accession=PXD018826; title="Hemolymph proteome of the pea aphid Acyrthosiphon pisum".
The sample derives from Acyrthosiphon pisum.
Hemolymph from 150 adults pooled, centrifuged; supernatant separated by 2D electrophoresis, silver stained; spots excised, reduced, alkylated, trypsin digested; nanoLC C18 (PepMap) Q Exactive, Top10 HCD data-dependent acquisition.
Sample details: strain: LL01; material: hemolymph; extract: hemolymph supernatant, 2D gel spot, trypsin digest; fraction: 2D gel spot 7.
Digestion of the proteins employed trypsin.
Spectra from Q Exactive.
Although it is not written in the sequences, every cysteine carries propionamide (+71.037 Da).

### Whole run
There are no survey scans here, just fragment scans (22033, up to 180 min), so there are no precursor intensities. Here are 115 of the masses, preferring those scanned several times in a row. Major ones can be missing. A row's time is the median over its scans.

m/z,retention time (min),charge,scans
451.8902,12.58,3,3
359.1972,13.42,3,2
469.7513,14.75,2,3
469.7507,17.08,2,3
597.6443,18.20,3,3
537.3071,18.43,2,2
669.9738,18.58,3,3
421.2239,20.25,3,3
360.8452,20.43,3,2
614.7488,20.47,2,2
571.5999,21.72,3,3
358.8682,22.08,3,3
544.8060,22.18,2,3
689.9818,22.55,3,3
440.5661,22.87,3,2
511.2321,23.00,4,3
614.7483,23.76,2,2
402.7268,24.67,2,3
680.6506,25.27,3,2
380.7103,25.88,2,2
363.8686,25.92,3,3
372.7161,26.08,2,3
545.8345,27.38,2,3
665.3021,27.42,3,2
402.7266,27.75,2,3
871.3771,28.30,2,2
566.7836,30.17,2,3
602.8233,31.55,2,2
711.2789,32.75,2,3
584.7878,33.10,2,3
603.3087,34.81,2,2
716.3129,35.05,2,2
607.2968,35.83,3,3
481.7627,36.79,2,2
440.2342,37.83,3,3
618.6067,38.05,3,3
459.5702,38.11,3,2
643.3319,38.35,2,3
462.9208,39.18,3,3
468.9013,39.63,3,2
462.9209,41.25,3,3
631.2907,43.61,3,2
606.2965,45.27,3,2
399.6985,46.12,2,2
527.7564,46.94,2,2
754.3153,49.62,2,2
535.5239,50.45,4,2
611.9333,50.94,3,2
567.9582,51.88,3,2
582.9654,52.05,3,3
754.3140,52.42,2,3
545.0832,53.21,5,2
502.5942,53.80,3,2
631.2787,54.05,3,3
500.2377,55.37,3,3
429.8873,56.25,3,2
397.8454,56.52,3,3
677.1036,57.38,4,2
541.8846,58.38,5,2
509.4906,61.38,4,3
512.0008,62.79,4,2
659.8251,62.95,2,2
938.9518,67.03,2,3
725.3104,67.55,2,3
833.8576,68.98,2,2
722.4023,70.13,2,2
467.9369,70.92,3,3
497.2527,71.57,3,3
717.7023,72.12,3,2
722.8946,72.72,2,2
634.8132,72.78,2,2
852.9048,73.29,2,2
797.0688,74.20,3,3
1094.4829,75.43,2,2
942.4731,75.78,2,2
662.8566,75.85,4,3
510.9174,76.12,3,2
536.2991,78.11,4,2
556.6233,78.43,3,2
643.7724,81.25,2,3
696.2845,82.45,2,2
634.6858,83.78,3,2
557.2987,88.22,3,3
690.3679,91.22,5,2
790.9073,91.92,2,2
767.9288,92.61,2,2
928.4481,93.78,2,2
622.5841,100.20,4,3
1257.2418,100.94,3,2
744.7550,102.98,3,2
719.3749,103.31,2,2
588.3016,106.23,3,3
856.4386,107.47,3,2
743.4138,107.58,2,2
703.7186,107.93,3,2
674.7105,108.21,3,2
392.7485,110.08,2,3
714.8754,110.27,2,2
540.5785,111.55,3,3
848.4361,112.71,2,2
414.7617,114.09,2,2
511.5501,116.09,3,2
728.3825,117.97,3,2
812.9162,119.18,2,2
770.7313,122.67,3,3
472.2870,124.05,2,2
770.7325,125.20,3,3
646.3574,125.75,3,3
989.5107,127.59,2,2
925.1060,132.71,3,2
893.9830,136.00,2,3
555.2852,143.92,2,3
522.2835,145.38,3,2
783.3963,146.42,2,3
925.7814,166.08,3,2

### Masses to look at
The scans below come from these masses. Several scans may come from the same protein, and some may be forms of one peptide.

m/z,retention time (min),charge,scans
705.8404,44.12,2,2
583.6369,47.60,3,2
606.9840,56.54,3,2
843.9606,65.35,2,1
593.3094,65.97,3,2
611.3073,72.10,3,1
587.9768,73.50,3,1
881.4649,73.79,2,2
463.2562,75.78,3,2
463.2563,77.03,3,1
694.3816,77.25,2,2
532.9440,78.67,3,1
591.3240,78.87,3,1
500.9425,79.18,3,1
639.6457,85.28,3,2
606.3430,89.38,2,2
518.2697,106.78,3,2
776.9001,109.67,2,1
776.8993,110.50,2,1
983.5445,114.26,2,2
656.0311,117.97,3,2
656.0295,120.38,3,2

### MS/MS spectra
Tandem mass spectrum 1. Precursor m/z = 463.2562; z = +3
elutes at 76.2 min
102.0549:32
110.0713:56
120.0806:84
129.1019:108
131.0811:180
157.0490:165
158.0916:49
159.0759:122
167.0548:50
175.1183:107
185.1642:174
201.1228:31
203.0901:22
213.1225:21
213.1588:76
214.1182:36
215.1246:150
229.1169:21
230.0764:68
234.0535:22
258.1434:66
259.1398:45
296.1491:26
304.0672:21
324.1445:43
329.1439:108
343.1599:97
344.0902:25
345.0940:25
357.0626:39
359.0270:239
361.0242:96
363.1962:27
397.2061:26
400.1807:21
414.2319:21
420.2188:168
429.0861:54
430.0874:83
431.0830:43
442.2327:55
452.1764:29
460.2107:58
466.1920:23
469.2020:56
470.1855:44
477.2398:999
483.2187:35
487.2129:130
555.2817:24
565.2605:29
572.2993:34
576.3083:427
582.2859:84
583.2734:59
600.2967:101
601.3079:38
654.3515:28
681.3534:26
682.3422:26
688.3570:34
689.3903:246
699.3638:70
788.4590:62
What each peak is:
175.1183 y1 +R
363.1962 y3 +ST
420.2188 y4 +G
477.2398 y5 +G
576.3083 y6 +V
689.3903 y7 +L
788.4590 y8 +V
159.0759 b2 +SA
258.1434 b3 +V
487.2129 b5 +ND
600.2967 b6 +I
699.3638 b7 +V
158.0916 y1-NH3
259.1398 y2-NH3
460.2107 y5-NH3
469.2020 b5-H2O
470.1855 b5-NH3
582.2859 b6-H2O
583.2734 b6-NH3
681.3534 b7-H2O
682.3422 b7-NH3
131.0811 a2
572.2993 a6
185.1642 internal IV-CO
201.1228 internal DI-CO
213.1588 internal IV
214.1182 internal VN
229.1169 internal DI
230.0764 internal ND
329.1439 internal VND
343.1599 internal NDI
400.1807 internal AVND
Top candidate: SAVNDIVLVGGSTR (firm)
From: a variant or close relative of Heat shock 70 kDa protein cognate 4 (A0A8R2A6W2)

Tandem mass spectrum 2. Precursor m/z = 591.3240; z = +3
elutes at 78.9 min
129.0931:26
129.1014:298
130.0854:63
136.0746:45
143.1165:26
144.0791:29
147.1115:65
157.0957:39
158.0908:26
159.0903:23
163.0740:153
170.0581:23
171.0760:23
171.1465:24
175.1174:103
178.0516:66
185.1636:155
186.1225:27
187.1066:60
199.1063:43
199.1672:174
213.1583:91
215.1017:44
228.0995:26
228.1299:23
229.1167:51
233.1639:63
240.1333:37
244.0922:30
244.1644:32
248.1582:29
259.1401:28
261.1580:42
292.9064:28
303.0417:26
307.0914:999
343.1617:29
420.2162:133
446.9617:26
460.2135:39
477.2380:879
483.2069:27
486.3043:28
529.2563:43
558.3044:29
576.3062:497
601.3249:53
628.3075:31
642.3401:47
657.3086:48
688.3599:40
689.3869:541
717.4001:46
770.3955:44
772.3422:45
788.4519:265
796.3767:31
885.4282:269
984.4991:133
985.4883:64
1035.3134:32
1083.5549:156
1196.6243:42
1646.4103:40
What each peak is:
175.1174 y1 +R
420.2162 y4 +GST
477.2380 y5 +G
576.3062 y6 +V
689.3869 y7 +L
788.4519 y8 +V
229.1167 b2 +LD
529.2563 b5 +KGD
642.3401 b6 +I
770.3955 b7 +Q
885.4282 b8 +D
984.4991 b9 +V
1083.5549 b10 +V
158.0908 y1-NH3
259.1401 y2-NH3
460.2135 y5-NH3
199.1063 b4-NH3^2
129.1014 internal VG-CO
157.0957 internal VG
185.1636 internal VL-CO
186.1225 internal KG
187.1066 internal DV-CO
213.1583 internal VL
215.1017 internal DV
244.0922 internal QD
Top candidate: LDKGDIQDVVLVGGSTR (firm)
From: a variant or close relative of Heat shock 70 kDa protein cognate 4 (A0A8R2A6W2)

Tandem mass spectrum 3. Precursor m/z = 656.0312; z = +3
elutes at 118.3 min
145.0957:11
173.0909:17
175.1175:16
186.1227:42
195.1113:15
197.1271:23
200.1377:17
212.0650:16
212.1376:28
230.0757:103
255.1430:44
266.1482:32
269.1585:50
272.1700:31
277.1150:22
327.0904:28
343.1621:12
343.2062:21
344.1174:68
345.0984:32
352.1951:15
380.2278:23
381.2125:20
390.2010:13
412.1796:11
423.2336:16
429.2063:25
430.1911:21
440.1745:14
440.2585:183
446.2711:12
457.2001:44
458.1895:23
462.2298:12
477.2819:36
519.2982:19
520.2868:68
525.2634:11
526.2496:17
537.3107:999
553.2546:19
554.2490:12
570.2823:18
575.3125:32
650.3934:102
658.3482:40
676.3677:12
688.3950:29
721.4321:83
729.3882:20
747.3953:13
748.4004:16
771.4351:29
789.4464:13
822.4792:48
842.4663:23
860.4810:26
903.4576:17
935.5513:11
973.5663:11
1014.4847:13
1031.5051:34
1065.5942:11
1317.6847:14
What each peak is:
175.1175 y1 +R
272.1700 y2 +P
343.2062 y3 +A
440.2585 y4 +P
537.3107 y5 +P
269.1585 y5^2
650.3934 y6 +I
721.4321 y7 +A
822.4792 y8 +T
935.5513 y9 +L
230.0757 b2 +DN
344.1174 b3 +N
457.2001 b4 +L
570.2823 b5 +L
1031.5051 b9
255.1430 y2-NH3
423.2336 y4-NH3
520.2868 y5-NH3
860.4810 y16-NH3^2
212.0650 b2-H2O
327.0904 b3-NH3
440.1745 b4-NH3
553.2546 b5-NH3
1014.4847 b9-NH3
429.2063 a4
145.0957 internal TA-CO
173.0909 internal TA
186.1227 internal GK
195.1113 internal PP
266.1482 internal PPA
277.1150 internal FE
390.2010 internal FEL
446.2711 internal LGKF
462.2298 internal GKFE
Top candidate: DNNLLGKFELTAIPPAPR (firm)
From: a variant or close relative of Heat shock 70 kDa protein cognate 4 (A0A8R2A6W2)

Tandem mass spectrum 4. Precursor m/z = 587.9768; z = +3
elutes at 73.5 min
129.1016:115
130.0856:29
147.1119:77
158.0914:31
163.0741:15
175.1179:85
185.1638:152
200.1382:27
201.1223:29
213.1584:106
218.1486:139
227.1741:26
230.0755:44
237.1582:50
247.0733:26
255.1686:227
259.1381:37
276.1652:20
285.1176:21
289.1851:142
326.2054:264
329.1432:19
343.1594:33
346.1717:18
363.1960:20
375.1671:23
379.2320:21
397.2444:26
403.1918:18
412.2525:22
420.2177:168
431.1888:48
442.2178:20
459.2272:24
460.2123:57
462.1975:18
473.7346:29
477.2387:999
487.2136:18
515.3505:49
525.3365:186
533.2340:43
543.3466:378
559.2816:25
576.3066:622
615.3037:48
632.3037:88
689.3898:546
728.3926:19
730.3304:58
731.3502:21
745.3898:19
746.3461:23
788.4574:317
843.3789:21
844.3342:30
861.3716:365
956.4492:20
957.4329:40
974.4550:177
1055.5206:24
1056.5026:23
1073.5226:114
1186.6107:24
Relative to scan 1, this peptide measures about 374.16 Da heavier. Shared peaks include that scan's y1, y3, y4, y5, y6, y7 and y8. Moved by the same mass: that scan's b2 to 533.2340 (b5 here), b3 to 632.3037 (b6 here), b5 to 861.3716 (b8 here), b6 to 974.4550 (b9 here), b7 to 1073.5226 (b10 here).
What each peak is:
175.1179 y1 +R
276.1652 y2 +T
363.1960 y3 +S
420.2177 y4 +G
477.2387 y5 +G
576.3066 y6 +V
689.3898 y7 +L
788.4574 y8 +V
247.0733 b2 +MD
375.1671 b3 +K
462.1975 b4 +S
533.2340 b5 +A
632.3037 b6 +V
746.3461 b7 +N
861.3716 b8 +D
431.1888 b8^2
974.4550 b9 +I
1073.5226 b10 +V
1186.6107 b11 +L
158.0914 y1-NH3
259.1381 y2-NH3
346.1717 y3-NH3
403.1918 y4-NH3
459.2272 y5-H2O
460.2123 y5-NH3
559.2816 y6-NH3
956.4492 b9-H2O
957.4329 b9-NH3
1055.5206 b10-H2O
1056.5026 b10-NH3
185.1638 internal IV-CO
213.1584 internal IV
230.0755 internal ND
329.1432 internal VND
343.1594 internal NDI
Top candidate: MDKSAVNDIVLVGGSTR (firm)
From: a variant or close relative of Heat shock 70 kDa protein cognate 4 (A0A8R2A6W2)

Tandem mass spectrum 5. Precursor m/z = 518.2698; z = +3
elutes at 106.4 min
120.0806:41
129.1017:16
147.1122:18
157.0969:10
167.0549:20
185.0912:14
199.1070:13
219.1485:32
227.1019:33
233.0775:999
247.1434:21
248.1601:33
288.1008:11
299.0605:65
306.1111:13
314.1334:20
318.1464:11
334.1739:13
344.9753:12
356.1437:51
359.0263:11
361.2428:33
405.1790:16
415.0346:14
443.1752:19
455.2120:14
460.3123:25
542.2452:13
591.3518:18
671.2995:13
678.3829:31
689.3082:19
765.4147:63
What each peak is:
147.1122 y1 +K
248.1601 y2 +T
361.2428 y3 +L
460.3123 y4 +V
591.3518 y5 +M
678.3829 y6 +S
765.4147 y7 +S
247.1434 b2 +VF
334.1739 b3 +S
689.3082 b6 +PEE
129.1017 y1-H2O
671.2995 b6-H2O
219.1485 a2
288.1008 internal SSM-H2O
306.1111 internal SSM
314.1334 internal SPE
318.1464 internal SMV
356.1437 internal PEE
405.1790 internal VSSM
443.1752 internal SPEE
455.2120 internal PEEV
542.2452 internal PEEVS
120.0806 Imm-F
Top candidate: VFSPEEVSSMVLTK (firm)
From: a variant or close relative of Heat shock 70 kDa protein cognate 4 (A0A8R2A6W2)

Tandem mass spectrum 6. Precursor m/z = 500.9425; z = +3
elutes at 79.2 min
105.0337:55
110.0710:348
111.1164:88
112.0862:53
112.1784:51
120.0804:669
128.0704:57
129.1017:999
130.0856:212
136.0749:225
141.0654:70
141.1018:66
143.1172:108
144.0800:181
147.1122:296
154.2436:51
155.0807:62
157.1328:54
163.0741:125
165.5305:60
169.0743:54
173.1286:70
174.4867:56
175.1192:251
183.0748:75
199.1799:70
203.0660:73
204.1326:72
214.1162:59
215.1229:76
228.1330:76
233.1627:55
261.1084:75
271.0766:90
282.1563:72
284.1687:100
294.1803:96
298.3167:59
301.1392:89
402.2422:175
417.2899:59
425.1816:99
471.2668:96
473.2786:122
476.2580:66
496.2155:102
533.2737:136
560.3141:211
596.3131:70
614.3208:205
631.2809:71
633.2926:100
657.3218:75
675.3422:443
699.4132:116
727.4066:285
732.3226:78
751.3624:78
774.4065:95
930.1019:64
What each peak is:
175.1192 y1 +R
402.2422 y3 +LN
473.2786 y4 +A
560.3141 y5 +S
675.3422 y6 +D
774.4065 y7 +V
614.3208 b5
727.4066 b6 +L
657.3218 y6-H2O
596.3131 b5-H2O
699.4132 a6
112.0862 Imm-R-NH3
Top candidate: QRIESLVDSALNR (firm)
From: K Homology domain-containing protein (A0A8R2B4S7)

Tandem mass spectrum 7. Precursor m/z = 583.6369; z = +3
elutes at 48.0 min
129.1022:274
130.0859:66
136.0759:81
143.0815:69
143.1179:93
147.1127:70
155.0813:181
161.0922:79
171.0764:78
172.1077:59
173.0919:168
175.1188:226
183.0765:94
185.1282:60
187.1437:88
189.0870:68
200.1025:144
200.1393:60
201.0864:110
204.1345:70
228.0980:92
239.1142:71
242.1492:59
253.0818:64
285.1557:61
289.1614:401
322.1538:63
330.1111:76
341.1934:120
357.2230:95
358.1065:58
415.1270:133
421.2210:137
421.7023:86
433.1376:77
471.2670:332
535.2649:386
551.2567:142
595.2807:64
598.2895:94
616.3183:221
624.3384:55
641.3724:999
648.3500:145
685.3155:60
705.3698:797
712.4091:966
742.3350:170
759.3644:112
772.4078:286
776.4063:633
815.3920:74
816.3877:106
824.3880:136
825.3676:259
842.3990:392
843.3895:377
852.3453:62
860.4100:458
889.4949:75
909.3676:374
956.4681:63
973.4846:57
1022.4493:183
What each peak is: no assignments
Top candidate: no reliable match

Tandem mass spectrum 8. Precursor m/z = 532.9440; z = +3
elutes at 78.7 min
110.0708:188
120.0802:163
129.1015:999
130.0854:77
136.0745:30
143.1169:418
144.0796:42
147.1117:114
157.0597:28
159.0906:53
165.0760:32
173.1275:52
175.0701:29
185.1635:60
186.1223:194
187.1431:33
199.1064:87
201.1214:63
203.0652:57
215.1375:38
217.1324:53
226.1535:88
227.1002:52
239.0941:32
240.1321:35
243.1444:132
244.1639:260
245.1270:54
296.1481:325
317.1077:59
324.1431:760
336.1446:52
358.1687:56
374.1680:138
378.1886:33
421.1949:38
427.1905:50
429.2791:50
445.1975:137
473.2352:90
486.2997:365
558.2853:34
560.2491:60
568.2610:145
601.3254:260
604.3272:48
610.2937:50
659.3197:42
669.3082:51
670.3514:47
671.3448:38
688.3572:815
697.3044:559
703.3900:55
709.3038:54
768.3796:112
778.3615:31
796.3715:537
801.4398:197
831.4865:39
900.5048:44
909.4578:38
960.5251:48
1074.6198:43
What each peak is:
147.1117 y1 +K
244.1639 y2 +P
429.2791 y4 +GK
486.2997 y5 +G
601.3254 y6 +D
688.3572 y7 +S
801.4398 y8 +I
900.5048 y9 +V
324.1431 b2 +HW
421.1949 b3 +P
568.2610 b4 +F
697.3044 b5 +E
796.3715 b6 +V
909.4578 b7 +I
129.1015 y1-H2O
130.0854 y1-NH3
226.1535 y2-H2O
670.3514 y7-H2O
778.3615 b6-H2O
296.1481 a2
669.3082 a5
768.3796 a6
173.1275 internal IS-CO
175.0701 internal SD-CO
186.1223 internal GK
201.1214 internal IS
203.0652 internal SD
217.1324 internal PF-CO
243.1444 internal GGK
245.1270 internal PF
317.1077 internal SDGG
358.1687 internal DGGK
374.1680 internal PFE
473.2352 internal PFEV
560.2491 internal WPFE
110.0708 Imm-H
120.0802 Imm-F
159.0906 Imm-W
Top candidate: HWPFEVISDGGKPK (firm)
From: a variant or close relative of Heat shock 70 kDa protein cognate 4 (A0A8R2A6W2)

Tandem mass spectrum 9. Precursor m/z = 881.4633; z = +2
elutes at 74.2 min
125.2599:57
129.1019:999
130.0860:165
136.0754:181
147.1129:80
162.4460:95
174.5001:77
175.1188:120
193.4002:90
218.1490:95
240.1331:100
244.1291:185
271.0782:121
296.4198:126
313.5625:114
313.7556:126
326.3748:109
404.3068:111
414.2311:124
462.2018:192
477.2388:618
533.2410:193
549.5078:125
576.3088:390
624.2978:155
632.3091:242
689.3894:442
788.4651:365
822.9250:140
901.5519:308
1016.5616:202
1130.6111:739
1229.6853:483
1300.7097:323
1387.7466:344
The same neutral mass as scan 4, at another charge. The peaks in common include scan 4's b4, b5, b6, y1, y5, y6, y7 and y8.
What each peak is:
175.1188 y1 +R
477.2388 y5
576.3088 y6 +V
689.3894 y7 +L
788.4651 y8 +V
901.5519 y9 +I
1016.5616 y10 +D
1130.6111 y11 +N
1229.6853 y12 +V
1300.7097 y13 +A
1387.7466 y14 +S
462.2018 b4
533.2410 b5 +A
632.3091 b6 +V
244.1291 internal DK
Top candidate: MDKSAVNDIVLVGGSTR (firm)
From: a variant or close relative of Heat shock 70 kDa protein cognate 4 (A0A8R2A6W2)

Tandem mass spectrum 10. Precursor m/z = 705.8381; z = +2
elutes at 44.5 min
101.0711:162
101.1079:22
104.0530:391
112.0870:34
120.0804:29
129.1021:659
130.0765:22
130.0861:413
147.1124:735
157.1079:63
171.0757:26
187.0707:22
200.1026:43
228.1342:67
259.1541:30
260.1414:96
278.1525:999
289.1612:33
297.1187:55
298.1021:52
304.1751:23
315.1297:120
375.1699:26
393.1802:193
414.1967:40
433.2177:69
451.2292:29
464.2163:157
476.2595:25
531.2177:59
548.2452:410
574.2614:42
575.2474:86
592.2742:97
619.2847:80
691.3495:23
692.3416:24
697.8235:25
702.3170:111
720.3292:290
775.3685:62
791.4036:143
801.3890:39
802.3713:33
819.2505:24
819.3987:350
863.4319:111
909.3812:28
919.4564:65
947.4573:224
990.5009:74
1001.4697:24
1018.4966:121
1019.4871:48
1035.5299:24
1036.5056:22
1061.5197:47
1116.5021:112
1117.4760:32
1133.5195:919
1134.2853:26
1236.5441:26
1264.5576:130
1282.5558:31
What each peak is:
147.1124 y1 +K
278.1525 y2 +M
393.1802 y3 +D
464.2163 y4 +A
592.2742 y5 +Q
691.3495 y6 +V
863.4319 y8 +AT
304.1751 b2 +RF
433.2177 b3 +E
548.2452 b4 +D
619.2847 b5 +A
720.3292 b6 +T
819.3987 b7 +V
947.4573 b8 +Q
1018.4966 b9 +A
1133.5195 b10 +D
1264.5576 b11 +M
129.1021 y1-H2O
130.0861 y1-NH3
260.1414 y2-H2O
375.1699 y3-H2O
574.2614 y5-H2O
575.2474 y5-NH3
775.3685 y7-NH3
1236.5441 y11-H2O
531.2177 b4-NH3
702.3170 b6-H2O
801.3890 b7-H2O
802.3713 b7-NH3
1001.4697 b9-NH3
1116.5021 b10-NH3
791.4036 a7
919.4564 a8
990.5009 a9
187.0707 internal DA
200.1026 internal QA
228.1342 internal VQ
315.1297 internal QAD
414.1967 internal VQAD
101.0711 Imm-Q
101.1079 Imm-K
104.0530 Imm-M
112.0870 Imm-R-NH3
120.0804 Imm-F
Top candidate: RFEDATVQADMK (firm)
From: a variant or close relative of Heat shock 70 kDa protein cognate 4 (A0A8R2A6W2)

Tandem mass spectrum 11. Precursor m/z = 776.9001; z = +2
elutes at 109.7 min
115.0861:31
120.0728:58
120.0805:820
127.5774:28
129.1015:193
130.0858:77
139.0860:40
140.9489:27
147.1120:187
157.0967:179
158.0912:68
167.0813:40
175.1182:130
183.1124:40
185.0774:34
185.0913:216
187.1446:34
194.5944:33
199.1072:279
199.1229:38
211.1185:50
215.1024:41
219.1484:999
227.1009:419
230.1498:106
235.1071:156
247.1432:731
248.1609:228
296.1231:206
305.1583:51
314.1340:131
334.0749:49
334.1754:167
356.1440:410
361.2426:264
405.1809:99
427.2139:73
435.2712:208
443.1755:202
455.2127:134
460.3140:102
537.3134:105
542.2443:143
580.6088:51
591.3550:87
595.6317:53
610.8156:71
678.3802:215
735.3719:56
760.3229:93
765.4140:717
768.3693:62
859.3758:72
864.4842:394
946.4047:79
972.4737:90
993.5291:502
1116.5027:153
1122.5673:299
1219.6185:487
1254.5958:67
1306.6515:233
The same neutral mass as scan 5, at another charge, but 3 min later. The peaks in common include scan 5's b3, y1, y2, y3, y4, y5, y6 and y7.
What each peak is:
147.1120 y1 +K
248.1609 y2 +T
361.2426 y3 +L
460.3140 y4 +V
591.3550 y5 +M
678.3802 y6 +S
765.4140 y7 +S
864.4842 y8 +V
993.5291 y9 +E
1122.5673 y10 +E
1219.6185 y11 +P
1306.6515 y12 +S
247.1432 b2 +VF
334.1754 b3 +S
129.1015 y1-H2O
130.0858 y1-NH3
230.1498 y2-H2O
219.1484 a2
157.0967 internal SP-CO
167.0813 internal SP-H2O
185.0913 internal SP
199.1072 internal PE-CO
227.1009 internal PE
235.1071 internal FS
296.1231 internal SPE-H2O
314.1340 internal SPE
356.1440 internal PEE
405.1809 internal VSSM
443.1755 internal SPEE
455.2127 internal PEEV
542.2443 internal PEEVS
120.0805 Imm-F
Top candidate: VFSPEEVSSMVLTK (firm)
From: a variant or close relative of Heat shock 70 kDa protein cognate 4 (A0A8R2A6W2)

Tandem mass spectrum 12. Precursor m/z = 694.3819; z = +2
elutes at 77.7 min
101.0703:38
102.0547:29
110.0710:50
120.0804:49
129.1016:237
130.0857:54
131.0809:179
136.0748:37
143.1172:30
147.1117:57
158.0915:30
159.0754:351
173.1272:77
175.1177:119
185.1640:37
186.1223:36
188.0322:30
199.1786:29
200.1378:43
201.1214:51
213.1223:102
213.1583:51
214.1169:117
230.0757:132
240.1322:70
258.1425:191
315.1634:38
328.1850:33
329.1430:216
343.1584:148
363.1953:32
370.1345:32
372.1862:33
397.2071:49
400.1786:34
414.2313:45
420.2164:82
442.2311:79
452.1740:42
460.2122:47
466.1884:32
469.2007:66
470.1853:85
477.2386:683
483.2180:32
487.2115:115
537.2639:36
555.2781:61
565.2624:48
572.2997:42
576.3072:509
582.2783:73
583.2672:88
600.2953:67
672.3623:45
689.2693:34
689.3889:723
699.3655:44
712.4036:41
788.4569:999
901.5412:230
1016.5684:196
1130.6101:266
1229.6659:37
Same neutral mass as scan 1, at another charge. Shared peaks include that scan's b7, y1, y3, y4, y5, y6, y7 and y8.
What each peak is:
175.1177 y1 +R
363.1953 y3 +ST
420.2164 y4 +G
477.2386 y5 +G
576.3072 y6 +V
689.3889 y7 +L
788.4569 y8 +V
901.5412 y9 +I
1016.5684 y10 +D
1130.6101 y11 +N
1229.6659 y12 +V
159.0754 b2 +SA
258.1425 b3 +V
372.1862 b4 +N
487.2115 b5 +D
600.2953 b6 +I
699.3655 b7 +V
158.0915 y1-NH3
460.2122 y5-NH3
672.3623 y7-NH3
240.1322 b3-H2O
469.2007 b5-H2O
470.1853 b5-NH3
583.2672 b6-NH3
131.0809 a2
572.2997 a6
185.1640 internal IV-CO
186.1223 internal VN-CO
213.1583 internal IV
214.1169 internal VN
230.0757 internal ND
328.1850 internal DIV
329.1430 internal VND
343.1584 internal NDI
400.1786 internal AVND
Top candidate: SAVNDIVLVGGSTR (firm)
From: a variant or close relative of Heat shock 70 kDa protein cognate 4 (A0A8R2A6W2)

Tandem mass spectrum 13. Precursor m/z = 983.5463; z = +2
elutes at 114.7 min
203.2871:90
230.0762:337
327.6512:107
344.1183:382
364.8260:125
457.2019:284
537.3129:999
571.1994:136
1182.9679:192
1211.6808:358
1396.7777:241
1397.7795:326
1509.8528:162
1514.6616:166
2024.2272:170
Same neutral mass as scan 3, at another charge, but 4 min earlier. Recurring here: that scan's b2, b3, b4 and y5.
What each peak is:
537.3129 y5
1211.6808 y11
1396.7777 y13 +GK
1509.8528 y14 +L
230.0762 b2 +DN
344.1183 b3 +N
457.2019 b4 +L
1397.7795 y13+i
Top candidate: DNNLLGKFELTAIPPAPR (good)
From: a variant or close relative of Heat shock 70 kDa protein cognate 4 (A0A8R2A6W2)

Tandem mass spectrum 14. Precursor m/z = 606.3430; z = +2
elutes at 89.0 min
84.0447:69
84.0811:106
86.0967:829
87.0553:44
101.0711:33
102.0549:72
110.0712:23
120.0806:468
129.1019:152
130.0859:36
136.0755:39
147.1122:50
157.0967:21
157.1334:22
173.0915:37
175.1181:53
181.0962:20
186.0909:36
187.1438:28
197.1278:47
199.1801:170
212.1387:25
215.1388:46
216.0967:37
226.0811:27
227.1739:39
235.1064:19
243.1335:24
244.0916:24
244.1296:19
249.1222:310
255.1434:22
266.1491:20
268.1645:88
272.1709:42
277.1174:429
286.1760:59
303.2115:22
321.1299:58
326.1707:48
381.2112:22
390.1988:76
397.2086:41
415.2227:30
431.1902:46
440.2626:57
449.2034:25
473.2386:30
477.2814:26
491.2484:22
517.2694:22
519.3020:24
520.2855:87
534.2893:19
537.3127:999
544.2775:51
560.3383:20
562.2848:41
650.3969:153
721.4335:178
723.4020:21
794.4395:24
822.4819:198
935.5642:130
Compared with scan 3, this peptide measures about 754.40 Da lighter. Recurring here: scan 3's y1, y2, y4, y5, y6, y7, y8 and y9.
What each peak is:
175.1181 y1 +R
272.1709 y2 +P
440.2626 y4 +PA
537.3127 y5 +P
650.3969 y6 +I
721.4335 y7 +A
822.4819 y8 +T
935.5642 y9 +L
277.1174 b2 +FE
390.1988 b3 +L
491.2484 b4 +T
562.2848 b5 +A
255.1434 y2-NH3
520.2855 y5-NH3
473.2386 b4-H2O
544.2775 b5-H2O
249.1222 a2
534.2893 a5
173.0915 internal TA
187.1438 internal LT-CO
197.1278 internal LT-H2O
215.1388 internal LT
243.1335 internal EL
266.1491 internal PPA
268.1645 internal LTA-H2O
286.1760 internal LTA
84.0447 Imm-E-H2O
86.0967 Imm-L/I
102.0549 Imm-E
120.0806 Imm-F
Top candidate: FELTAIPPAPR (firm)
From: a variant or close relative of Heat shock 70 kDa protein cognate 4 (A0A8R2A6W2)

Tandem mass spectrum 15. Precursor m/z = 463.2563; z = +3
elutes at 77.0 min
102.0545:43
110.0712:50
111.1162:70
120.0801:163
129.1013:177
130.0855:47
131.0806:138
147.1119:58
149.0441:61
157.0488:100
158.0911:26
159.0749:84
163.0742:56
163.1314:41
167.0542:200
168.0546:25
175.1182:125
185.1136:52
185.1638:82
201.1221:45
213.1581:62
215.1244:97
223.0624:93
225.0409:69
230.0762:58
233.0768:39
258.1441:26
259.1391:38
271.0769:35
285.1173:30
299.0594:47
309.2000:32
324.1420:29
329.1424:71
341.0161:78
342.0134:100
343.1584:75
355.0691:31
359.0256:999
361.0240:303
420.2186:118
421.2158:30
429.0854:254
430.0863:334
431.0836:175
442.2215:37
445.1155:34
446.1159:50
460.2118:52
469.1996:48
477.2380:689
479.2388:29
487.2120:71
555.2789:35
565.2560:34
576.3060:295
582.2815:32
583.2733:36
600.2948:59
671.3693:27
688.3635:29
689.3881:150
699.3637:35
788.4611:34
The same precursor as scan 1. Shared peaks include scan 1's b6, b7, y1, y4, y5, y6, y7 and y8.
What each peak is:
175.1182 y1 +R
420.2186 y4 +GST
477.2380 y5 +G
576.3060 y6 +V
689.3881 y7 +L
788.4611 y8 +V
159.0749 b2 +SA
258.1441 b3 +V
487.2120 b5 +ND
600.2948 b6 +I
699.3637 b7 +V
158.0911 y1-NH3
259.1391 y2-NH3
460.2118 y5-NH3
469.1996 b5-H2O
582.2815 b6-H2O
583.2733 b6-NH3
131.0806 a2
671.3693 a7
329.1424 internal VND
343.1584 internal NDI
Top candidate: SAVNDIVLVGGSTR (firm)
From: a variant or close relative of Heat shock 70 kDa protein cognate 4 (A0A8R2A6W2)

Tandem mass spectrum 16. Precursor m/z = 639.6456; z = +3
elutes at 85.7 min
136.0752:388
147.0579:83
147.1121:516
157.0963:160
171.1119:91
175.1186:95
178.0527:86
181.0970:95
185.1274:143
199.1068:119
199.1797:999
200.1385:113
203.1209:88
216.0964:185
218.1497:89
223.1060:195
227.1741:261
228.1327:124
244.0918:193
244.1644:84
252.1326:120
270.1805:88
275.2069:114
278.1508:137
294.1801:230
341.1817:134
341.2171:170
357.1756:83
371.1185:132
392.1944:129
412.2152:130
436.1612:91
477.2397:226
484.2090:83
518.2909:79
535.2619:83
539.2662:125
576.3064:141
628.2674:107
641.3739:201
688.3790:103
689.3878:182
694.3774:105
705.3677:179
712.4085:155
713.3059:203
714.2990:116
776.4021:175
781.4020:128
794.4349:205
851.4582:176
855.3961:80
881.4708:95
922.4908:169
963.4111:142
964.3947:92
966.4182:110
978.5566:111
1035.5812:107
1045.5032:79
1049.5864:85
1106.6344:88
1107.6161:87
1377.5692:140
What each peak is:
147.1121 y1 +K
278.1508 y2 +M
392.1944 y3 +N
539.2662 y4 +F
713.3059 y5 +C
963.4111 y7 +SY
1377.5692 y11
157.0963 b2 +GV
270.1805 b3 +I
341.2171 b4 +A
694.3774 b8-H2O
436.1612 internal CFN
136.0752 Imm-Y
Top candidate: GVIAAKN[+0.9840]GLESYCFNMK (good)
From: a variant or close relative of Heat shock 70 kDa protein cognate 4 (A0A8R2A6W2)

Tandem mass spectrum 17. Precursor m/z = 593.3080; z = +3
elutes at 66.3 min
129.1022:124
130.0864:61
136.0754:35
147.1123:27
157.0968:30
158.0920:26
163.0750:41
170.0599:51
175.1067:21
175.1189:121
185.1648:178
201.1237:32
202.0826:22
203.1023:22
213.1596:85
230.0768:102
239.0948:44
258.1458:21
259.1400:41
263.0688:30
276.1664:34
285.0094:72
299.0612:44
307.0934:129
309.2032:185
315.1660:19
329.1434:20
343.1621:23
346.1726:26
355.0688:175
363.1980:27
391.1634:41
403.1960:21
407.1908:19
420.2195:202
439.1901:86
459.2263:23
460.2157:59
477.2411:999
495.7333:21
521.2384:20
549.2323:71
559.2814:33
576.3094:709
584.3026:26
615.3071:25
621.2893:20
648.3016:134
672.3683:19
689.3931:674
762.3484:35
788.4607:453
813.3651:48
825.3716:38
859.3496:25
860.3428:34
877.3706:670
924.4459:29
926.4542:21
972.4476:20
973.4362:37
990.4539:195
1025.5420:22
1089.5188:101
Compared with scan 9, this peptide measures about 15.99 Da heavier. Shared peaks include scan 9's y1, y5, y6, y7 and y8. Shifted by that mass: scan 9's b5 to 549.2323, b6 to 648.3016.
What each peak is:
175.1189 y1 +R
276.1664 y2 +T
363.1980 y3 +S
420.2195 y4 +G
477.2411 y5 +G
576.3094 y6 +V
689.3931 y7 +L
788.4607 y8 +V
263.0688 b2 +M[+15.9949]D
391.1634 b3 +K
549.2323 b5 +SA
648.3016 b6 +V
762.3484 b7 +N
877.3706 b8 +D
439.1901 b8^2
990.4539 b9 +I
495.7333 b9^2
1089.5188 b10 +V
158.0920 y1-NH3
259.1400 y2-NH3
346.1726 y3-NH3
403.1960 y4-NH3
459.2263 y5-H2O
460.2157 y5-NH3
559.2814 y6-NH3
672.3683 y7-NH3
584.3026 b6-CH4SO
860.3428 b8-NH3
926.4542 b9-CH4SO
972.4476 b9-H2O
973.4362 b9-NH3
521.2384 a5
129.1022 internal VG-CO
157.0968 internal VG
185.1648 internal IV-CO
202.0826 internal GGS
213.1596 internal IV
230.0768 internal ND
258.1458 internal SAV
329.1434 internal VND
343.1621 internal NDI
Top candidate: M[+15.9949]DKSAVNDIVLVGGSTR (firm)
From: a variant or close relative of Heat shock 70 kDa protein cognate 4 (A0A8R2A6W2)

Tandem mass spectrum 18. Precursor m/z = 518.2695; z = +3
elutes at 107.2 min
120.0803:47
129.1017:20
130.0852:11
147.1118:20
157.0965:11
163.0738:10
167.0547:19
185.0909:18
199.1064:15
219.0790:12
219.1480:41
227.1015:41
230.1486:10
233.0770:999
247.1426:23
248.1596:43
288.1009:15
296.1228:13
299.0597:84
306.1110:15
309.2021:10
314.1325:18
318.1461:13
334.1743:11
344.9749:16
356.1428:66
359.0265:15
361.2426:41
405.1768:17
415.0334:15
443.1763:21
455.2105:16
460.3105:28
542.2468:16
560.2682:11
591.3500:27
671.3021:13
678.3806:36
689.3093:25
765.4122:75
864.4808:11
Same precursor as scan 5. The peaks in common include scan 5's b6, y1, y2, y3, y4, y5, y6 and y7.
What each peak is:
147.1118 y1 +K
248.1596 y2 +T
361.2426 y3 +L
460.3105 y4 +V
591.3500 y5 +M
678.3806 y6 +S
765.4122 y7 +S
864.4808 y8 +V
247.1426 b2 +VF
334.1743 b3 +S
560.2682 b5 +PE
689.3093 b6 +E
129.1017 y1-H2O
130.0852 y1-NH3
230.1486 y2-H2O
671.3021 b6-H2O
219.1480 a2
288.1009 internal SSM-H2O
296.1228 internal SPE-H2O
306.1110 internal SSM
314.1325 internal SPE
318.1461 internal SMV
356.1428 internal PEE
405.1768 internal VSSM
443.1763 internal SPEE
455.2105 internal PEEV
120.0803 Imm-F
Top candidate: VFSPEEVSSMVLTK (firm)
From: a variant or close relative of Heat shock 70 kDa protein cognate 4 (A0A8R2A6W2)

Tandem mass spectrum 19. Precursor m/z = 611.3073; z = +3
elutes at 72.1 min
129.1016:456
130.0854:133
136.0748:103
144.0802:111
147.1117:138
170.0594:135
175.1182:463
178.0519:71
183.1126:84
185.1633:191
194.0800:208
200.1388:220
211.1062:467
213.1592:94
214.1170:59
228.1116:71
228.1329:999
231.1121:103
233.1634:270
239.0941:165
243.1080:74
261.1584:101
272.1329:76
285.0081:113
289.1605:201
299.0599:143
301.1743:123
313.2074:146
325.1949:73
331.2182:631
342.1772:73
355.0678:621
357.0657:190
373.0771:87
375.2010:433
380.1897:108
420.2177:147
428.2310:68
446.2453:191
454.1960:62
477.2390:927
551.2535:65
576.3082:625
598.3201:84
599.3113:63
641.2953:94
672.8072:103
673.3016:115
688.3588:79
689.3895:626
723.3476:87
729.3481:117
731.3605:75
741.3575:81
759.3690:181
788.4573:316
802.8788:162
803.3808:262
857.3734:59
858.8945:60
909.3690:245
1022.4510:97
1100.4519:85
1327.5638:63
What each peak is:
175.1182 y1 +R
331.2182 y2 +R
446.2453 y3 +D
759.3690 y6 +TPD
380.1897 y6^2
672.8072 y11^2
729.3481 y12^2 +I
802.8788 y13^2 +F
228.1329 b2 +VQ
375.2010 b3 +F
313.2074 y2-H2O
428.2310 y3-H2O
272.1329 y4-H2O^2
641.2953 y5-NH3
741.3575 y6-H2O
857.3734 y7-NH3
1100.4519 y9-NH3
211.1062 b2-NH3
200.1388 a2
342.1772 internal NLN
803.3808 y13^2+i
Top candidate: VQFINLNEDTPDDRR (good)
From: K Homology domain-containing protein (A0A8R2B4S7)

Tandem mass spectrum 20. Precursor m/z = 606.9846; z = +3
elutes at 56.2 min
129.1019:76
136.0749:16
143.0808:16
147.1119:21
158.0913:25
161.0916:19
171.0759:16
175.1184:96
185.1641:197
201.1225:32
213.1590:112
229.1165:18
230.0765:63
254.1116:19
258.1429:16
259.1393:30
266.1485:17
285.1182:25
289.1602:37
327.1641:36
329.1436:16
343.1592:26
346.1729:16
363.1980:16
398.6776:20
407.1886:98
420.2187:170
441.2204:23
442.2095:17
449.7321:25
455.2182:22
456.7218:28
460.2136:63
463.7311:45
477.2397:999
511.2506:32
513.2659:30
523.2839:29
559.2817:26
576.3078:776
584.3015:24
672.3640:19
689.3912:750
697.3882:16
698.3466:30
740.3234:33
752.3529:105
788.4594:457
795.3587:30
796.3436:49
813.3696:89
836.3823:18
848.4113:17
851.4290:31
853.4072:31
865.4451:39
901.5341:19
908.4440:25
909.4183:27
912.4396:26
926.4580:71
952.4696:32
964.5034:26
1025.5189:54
What each peak is:
175.1184 y1 +R
363.1980 y3 +ST
420.2187 y4 +G
477.2397 y5 +G
576.3078 y6 +V
689.3912 y7 +L
788.4594 y8 +V
158.0913 y1-NH3
259.1393 y2-NH3
346.1729 y3-NH3
460.2136 y5-NH3
559.2817 y6-NH3
672.3640 y7-NH3
327.1641 b3-CH4SO
185.1641 internal VL-CO
201.1225 internal SI
213.1590 internal VL
Top candidate: M[+15.9949]DKSSIHDVVLVGGSTR picked at isotope +2 (good) or MDKSSIH[+15.9949]DVVLVGGSTR picked at isotope +2 (speculative)
From: a variant or close relative of Heat shock 70 kDa protein cognate 4 (A0A8R2A6W2)

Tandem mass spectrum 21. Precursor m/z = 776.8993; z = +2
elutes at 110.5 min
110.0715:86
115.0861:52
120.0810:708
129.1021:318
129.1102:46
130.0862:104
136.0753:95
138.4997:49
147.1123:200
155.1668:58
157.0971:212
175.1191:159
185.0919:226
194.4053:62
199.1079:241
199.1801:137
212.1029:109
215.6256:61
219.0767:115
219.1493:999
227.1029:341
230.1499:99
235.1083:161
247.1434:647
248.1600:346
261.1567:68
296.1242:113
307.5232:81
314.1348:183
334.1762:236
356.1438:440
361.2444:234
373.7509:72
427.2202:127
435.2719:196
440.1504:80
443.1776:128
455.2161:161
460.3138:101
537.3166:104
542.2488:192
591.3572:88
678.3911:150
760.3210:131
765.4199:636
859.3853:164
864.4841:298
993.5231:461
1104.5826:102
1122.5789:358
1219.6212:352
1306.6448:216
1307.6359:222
Same precursor as scan 11. Recurring here: scan 11's y5, y6, y7, y8, y9, y10, y11 and y12.
What each peak is:
147.1123 y1 +K
248.1600 y2 +T
361.2444 y3 +L
460.3138 y4 +V
591.3572 y5 +M
678.3911 y6 +S
765.4199 y7 +S
864.4841 y8 +V
993.5231 y9 +E
1122.5789 y10 +E
1219.6212 y11 +P
1306.6448 y12 +S
247.1434 b2 +VF
334.1762 b3 +S
129.1021 y1-H2O
130.0862 y1-NH3
230.1499 y2-H2O
219.1493 a2
157.0971 internal SP-CO
185.0919 internal SP
199.1079 internal PE-CO
227.1029 internal PE
235.1083 internal FS
296.1242 internal SPE-H2O
314.1348 internal SPE
356.1438 internal PEE
443.1776 internal SPEE
455.2161 internal PEEV
542.2488 internal PEEVS
120.0810 Imm-F
Top candidate: VFSPEEVSSMVLTK (firm)
From: a variant or close relative of Heat shock 70 kDa protein cognate 4 (A0A8R2A6W2)

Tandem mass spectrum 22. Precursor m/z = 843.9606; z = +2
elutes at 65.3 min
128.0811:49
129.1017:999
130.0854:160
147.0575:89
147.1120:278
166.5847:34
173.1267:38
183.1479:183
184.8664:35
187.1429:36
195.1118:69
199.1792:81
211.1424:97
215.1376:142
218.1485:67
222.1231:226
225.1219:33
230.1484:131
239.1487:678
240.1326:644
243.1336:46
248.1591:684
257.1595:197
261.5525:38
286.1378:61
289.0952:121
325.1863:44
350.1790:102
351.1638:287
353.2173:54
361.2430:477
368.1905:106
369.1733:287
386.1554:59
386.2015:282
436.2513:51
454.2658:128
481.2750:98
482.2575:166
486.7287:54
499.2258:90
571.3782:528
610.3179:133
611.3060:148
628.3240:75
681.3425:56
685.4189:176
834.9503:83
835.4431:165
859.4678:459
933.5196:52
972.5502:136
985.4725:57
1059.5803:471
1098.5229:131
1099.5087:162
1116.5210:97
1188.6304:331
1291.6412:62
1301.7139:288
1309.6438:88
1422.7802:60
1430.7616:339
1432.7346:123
What each peak is:
147.1120 y1 +K
248.1591 y2 +T
361.2430 y3 +I
571.3782 y5 +PI
685.4189 y6 +N
859.4678 y7 +C
972.5502 y8 +I
1059.5803 y9 +S
1188.6304 y10 +E
1301.7139 y11 +L
1430.7616 y12 +E
257.1595 b2 +QK
386.2015 b3 +E
628.3240 b5 +LE
1116.5210 b9
129.1017 y1-H2O
130.0854 y1-NH3
230.1484 y2-H2O
239.1487 b2-H2O
240.1326 b2-NH3
368.1905 b3-H2O
369.1733 b3-NH3
481.2750 b4-H2O
482.2575 b4-NH3
610.3179 b5-H2O
611.3060 b5-NH3
1098.5229 b9-H2O
1099.5087 b9-NH3
1309.6438 b11-NH3
834.9503 parent-H2O^2
835.4431 parent-NH3^2
183.1479 internal PI-CO
187.1429 internal IT-CO
211.1424 internal PI
215.1376 internal IT
225.1219 internal EL-H2O
243.1336 internal EL
289.0952 internal CN
325.1863 internal NPI
Top candidate: QKELESICNPIITK (firm)
From: a variant or close relative of Heat shock 70 kDa protein cognate 4 (A0A8R2A6W2)

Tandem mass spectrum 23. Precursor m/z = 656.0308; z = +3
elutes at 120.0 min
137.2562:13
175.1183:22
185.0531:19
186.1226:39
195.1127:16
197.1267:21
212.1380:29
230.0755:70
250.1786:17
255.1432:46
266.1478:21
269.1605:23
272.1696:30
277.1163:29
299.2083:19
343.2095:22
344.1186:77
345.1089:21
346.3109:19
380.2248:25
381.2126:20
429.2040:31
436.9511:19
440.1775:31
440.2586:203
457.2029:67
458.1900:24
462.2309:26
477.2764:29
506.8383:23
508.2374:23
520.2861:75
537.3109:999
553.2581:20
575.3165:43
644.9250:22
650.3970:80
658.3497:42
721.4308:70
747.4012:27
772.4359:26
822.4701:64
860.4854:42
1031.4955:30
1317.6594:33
The same precursor as scan 3, but 2 min later. Recurring here: scan 3's y2, y3, y4, y5, y5^2, y6, y7 and y8.
What each peak is:
175.1183 y1 +R
272.1696 y2 +P
343.2095 y3 +A
440.2586 y4 +P
537.3109 y5 +P
269.1605 y5^2
650.3970 y6 +I
721.4308 y7 +A
822.4701 y8 +T
230.0755 b2 +DN
344.1186 b3 +N
457.2029 b4 +L
1031.4955 b9
255.1432 y2-NH3
520.2861 y5-NH3
860.4854 y16-NH3^2
440.1775 b4-NH3
553.2581 b5-NH3
429.2040 a4
186.1226 internal GK
195.1127 internal PP
266.1478 internal PPA
277.1163 internal FE
299.2083 internal LGK
462.2309 internal GKFE
Top candidate: DNNLLGKFELTAIPPAPR (firm)
From: a variant or close relative of Heat shock 70 kDa protein cognate 4 (A0A8R2A6W2)

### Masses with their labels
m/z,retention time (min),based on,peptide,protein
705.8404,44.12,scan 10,RFEDATVQADMK,a variant or close relative of Heat shock 70 kDa protein cognate 4 (A0A8R2A6W2)
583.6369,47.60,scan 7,not assigned,-
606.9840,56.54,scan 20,M[+15.9949]DKSSIHDVVLVGGSTR picked at isotope +2 (site uncertain),a variant or close relative of Heat shock 70 kDa protein cognate 4 (A0A8R2A6W2)
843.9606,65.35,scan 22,QKELESICNPIITK,a variant or close relative of Heat shock 70 kDa protein cognate 4 (A0A8R2A6W2)
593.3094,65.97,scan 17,M[+15.9949]DKSAVNDIVLVGGSTR,a variant or close relative of Heat shock 70 kDa protein cognate 4 (A0A8R2A6W2)
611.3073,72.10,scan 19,VQFINLNEDTPDDRR,K Homology domain-containing protein (A0A8R2B4S7)
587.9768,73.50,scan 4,MDKSAVNDIVLVGGSTR,a variant or close relative of Heat shock 70 kDa protein cognate 4 (A0A8R2A6W2)
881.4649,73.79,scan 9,MDKSAVNDIVLVGGSTR,a variant or close relative of Heat shock 70 kDa protein cognate 4 (A0A8R2A6W2)
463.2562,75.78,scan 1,SAVNDIVLVGGSTR,a variant or close relative of Heat shock 70 kDa protein cognate 4 (A0A8R2A6W2)
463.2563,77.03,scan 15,SAVNDIVLVGGSTR,a variant or close relative of Heat shock 70 kDa protein cognate 4 (A0A8R2A6W2)
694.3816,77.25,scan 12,SAVNDIVLVGGSTR,a variant or close relative of Heat shock 70 kDa protein cognate 4 (A0A8R2A6W2)
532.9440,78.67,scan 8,HWPFEVISDGGKPK,a variant or close relative of Heat shock 70 kDa protein cognate 4 (A0A8R2A6W2)
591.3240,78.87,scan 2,LDKGDIQDVVLVGGSTR,a variant or close relative of Heat shock 70 kDa protein cognate 4 (A0A8R2A6W2)
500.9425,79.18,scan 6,QRIESLVDSALNR,K Homology domain-containing protein (A0A8R2B4S7)
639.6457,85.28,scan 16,GVIAAKN[+0.9840]GLESYCFNMK,a variant or close relative of Heat shock 70 kDa protein cognate 4 (A0A8R2A6W2)
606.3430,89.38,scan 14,FELTAIPPAPR,a variant or close relative of Heat shock 70 kDa protein cognate 4 (A0A8R2A6W2)
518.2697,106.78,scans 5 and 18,VFSPEEVSSMVLTK,a variant or close relative of Heat shock 70 kDa protein cognate 4 (A0A8R2A6W2)
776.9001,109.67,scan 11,VFSPEEVSSMVLTK,a variant or close relative of Heat shock 70 kDa protein cognate 4 (A0A8R2A6W2)
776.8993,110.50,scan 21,VFSPEEVSSMVLTK,a variant or close relative of Heat shock 70 kDa protein cognate 4 (A0A8R2A6W2)
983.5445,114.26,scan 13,DNNLLGKFELTAIPPAPR,a variant or close relative of Heat shock 70 kDa protein cognate 4 (A0A8R2A6W2)
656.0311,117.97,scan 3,DNNLLGKFELTAIPPAPR,a variant or close relative of Heat shock 70 kDa protein cognate 4 (A0A8R2A6W2)
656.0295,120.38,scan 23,DNNLLGKFELTAIPPAPR,a variant or close relative of Heat shock 70 kDa protein cognate 4 (A0A8R2A6W2)

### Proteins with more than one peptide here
- Scans 1, 2, 3, 4, 5, 8, 9, 10, 11, 12, 13, 14, 15, 16, 17, 18, 20, 21, 22 and 23: 11 peptides of Heat shock 70 kDa protein cognate 4 (A0A8R2A6W2) or of its close relatives.
- Scans 6 and 19: 2 peptides of K Homology domain-containing protein (A0A8R2B4S7). These scans cover residues 341-355 and 370-382 of its 770 residues.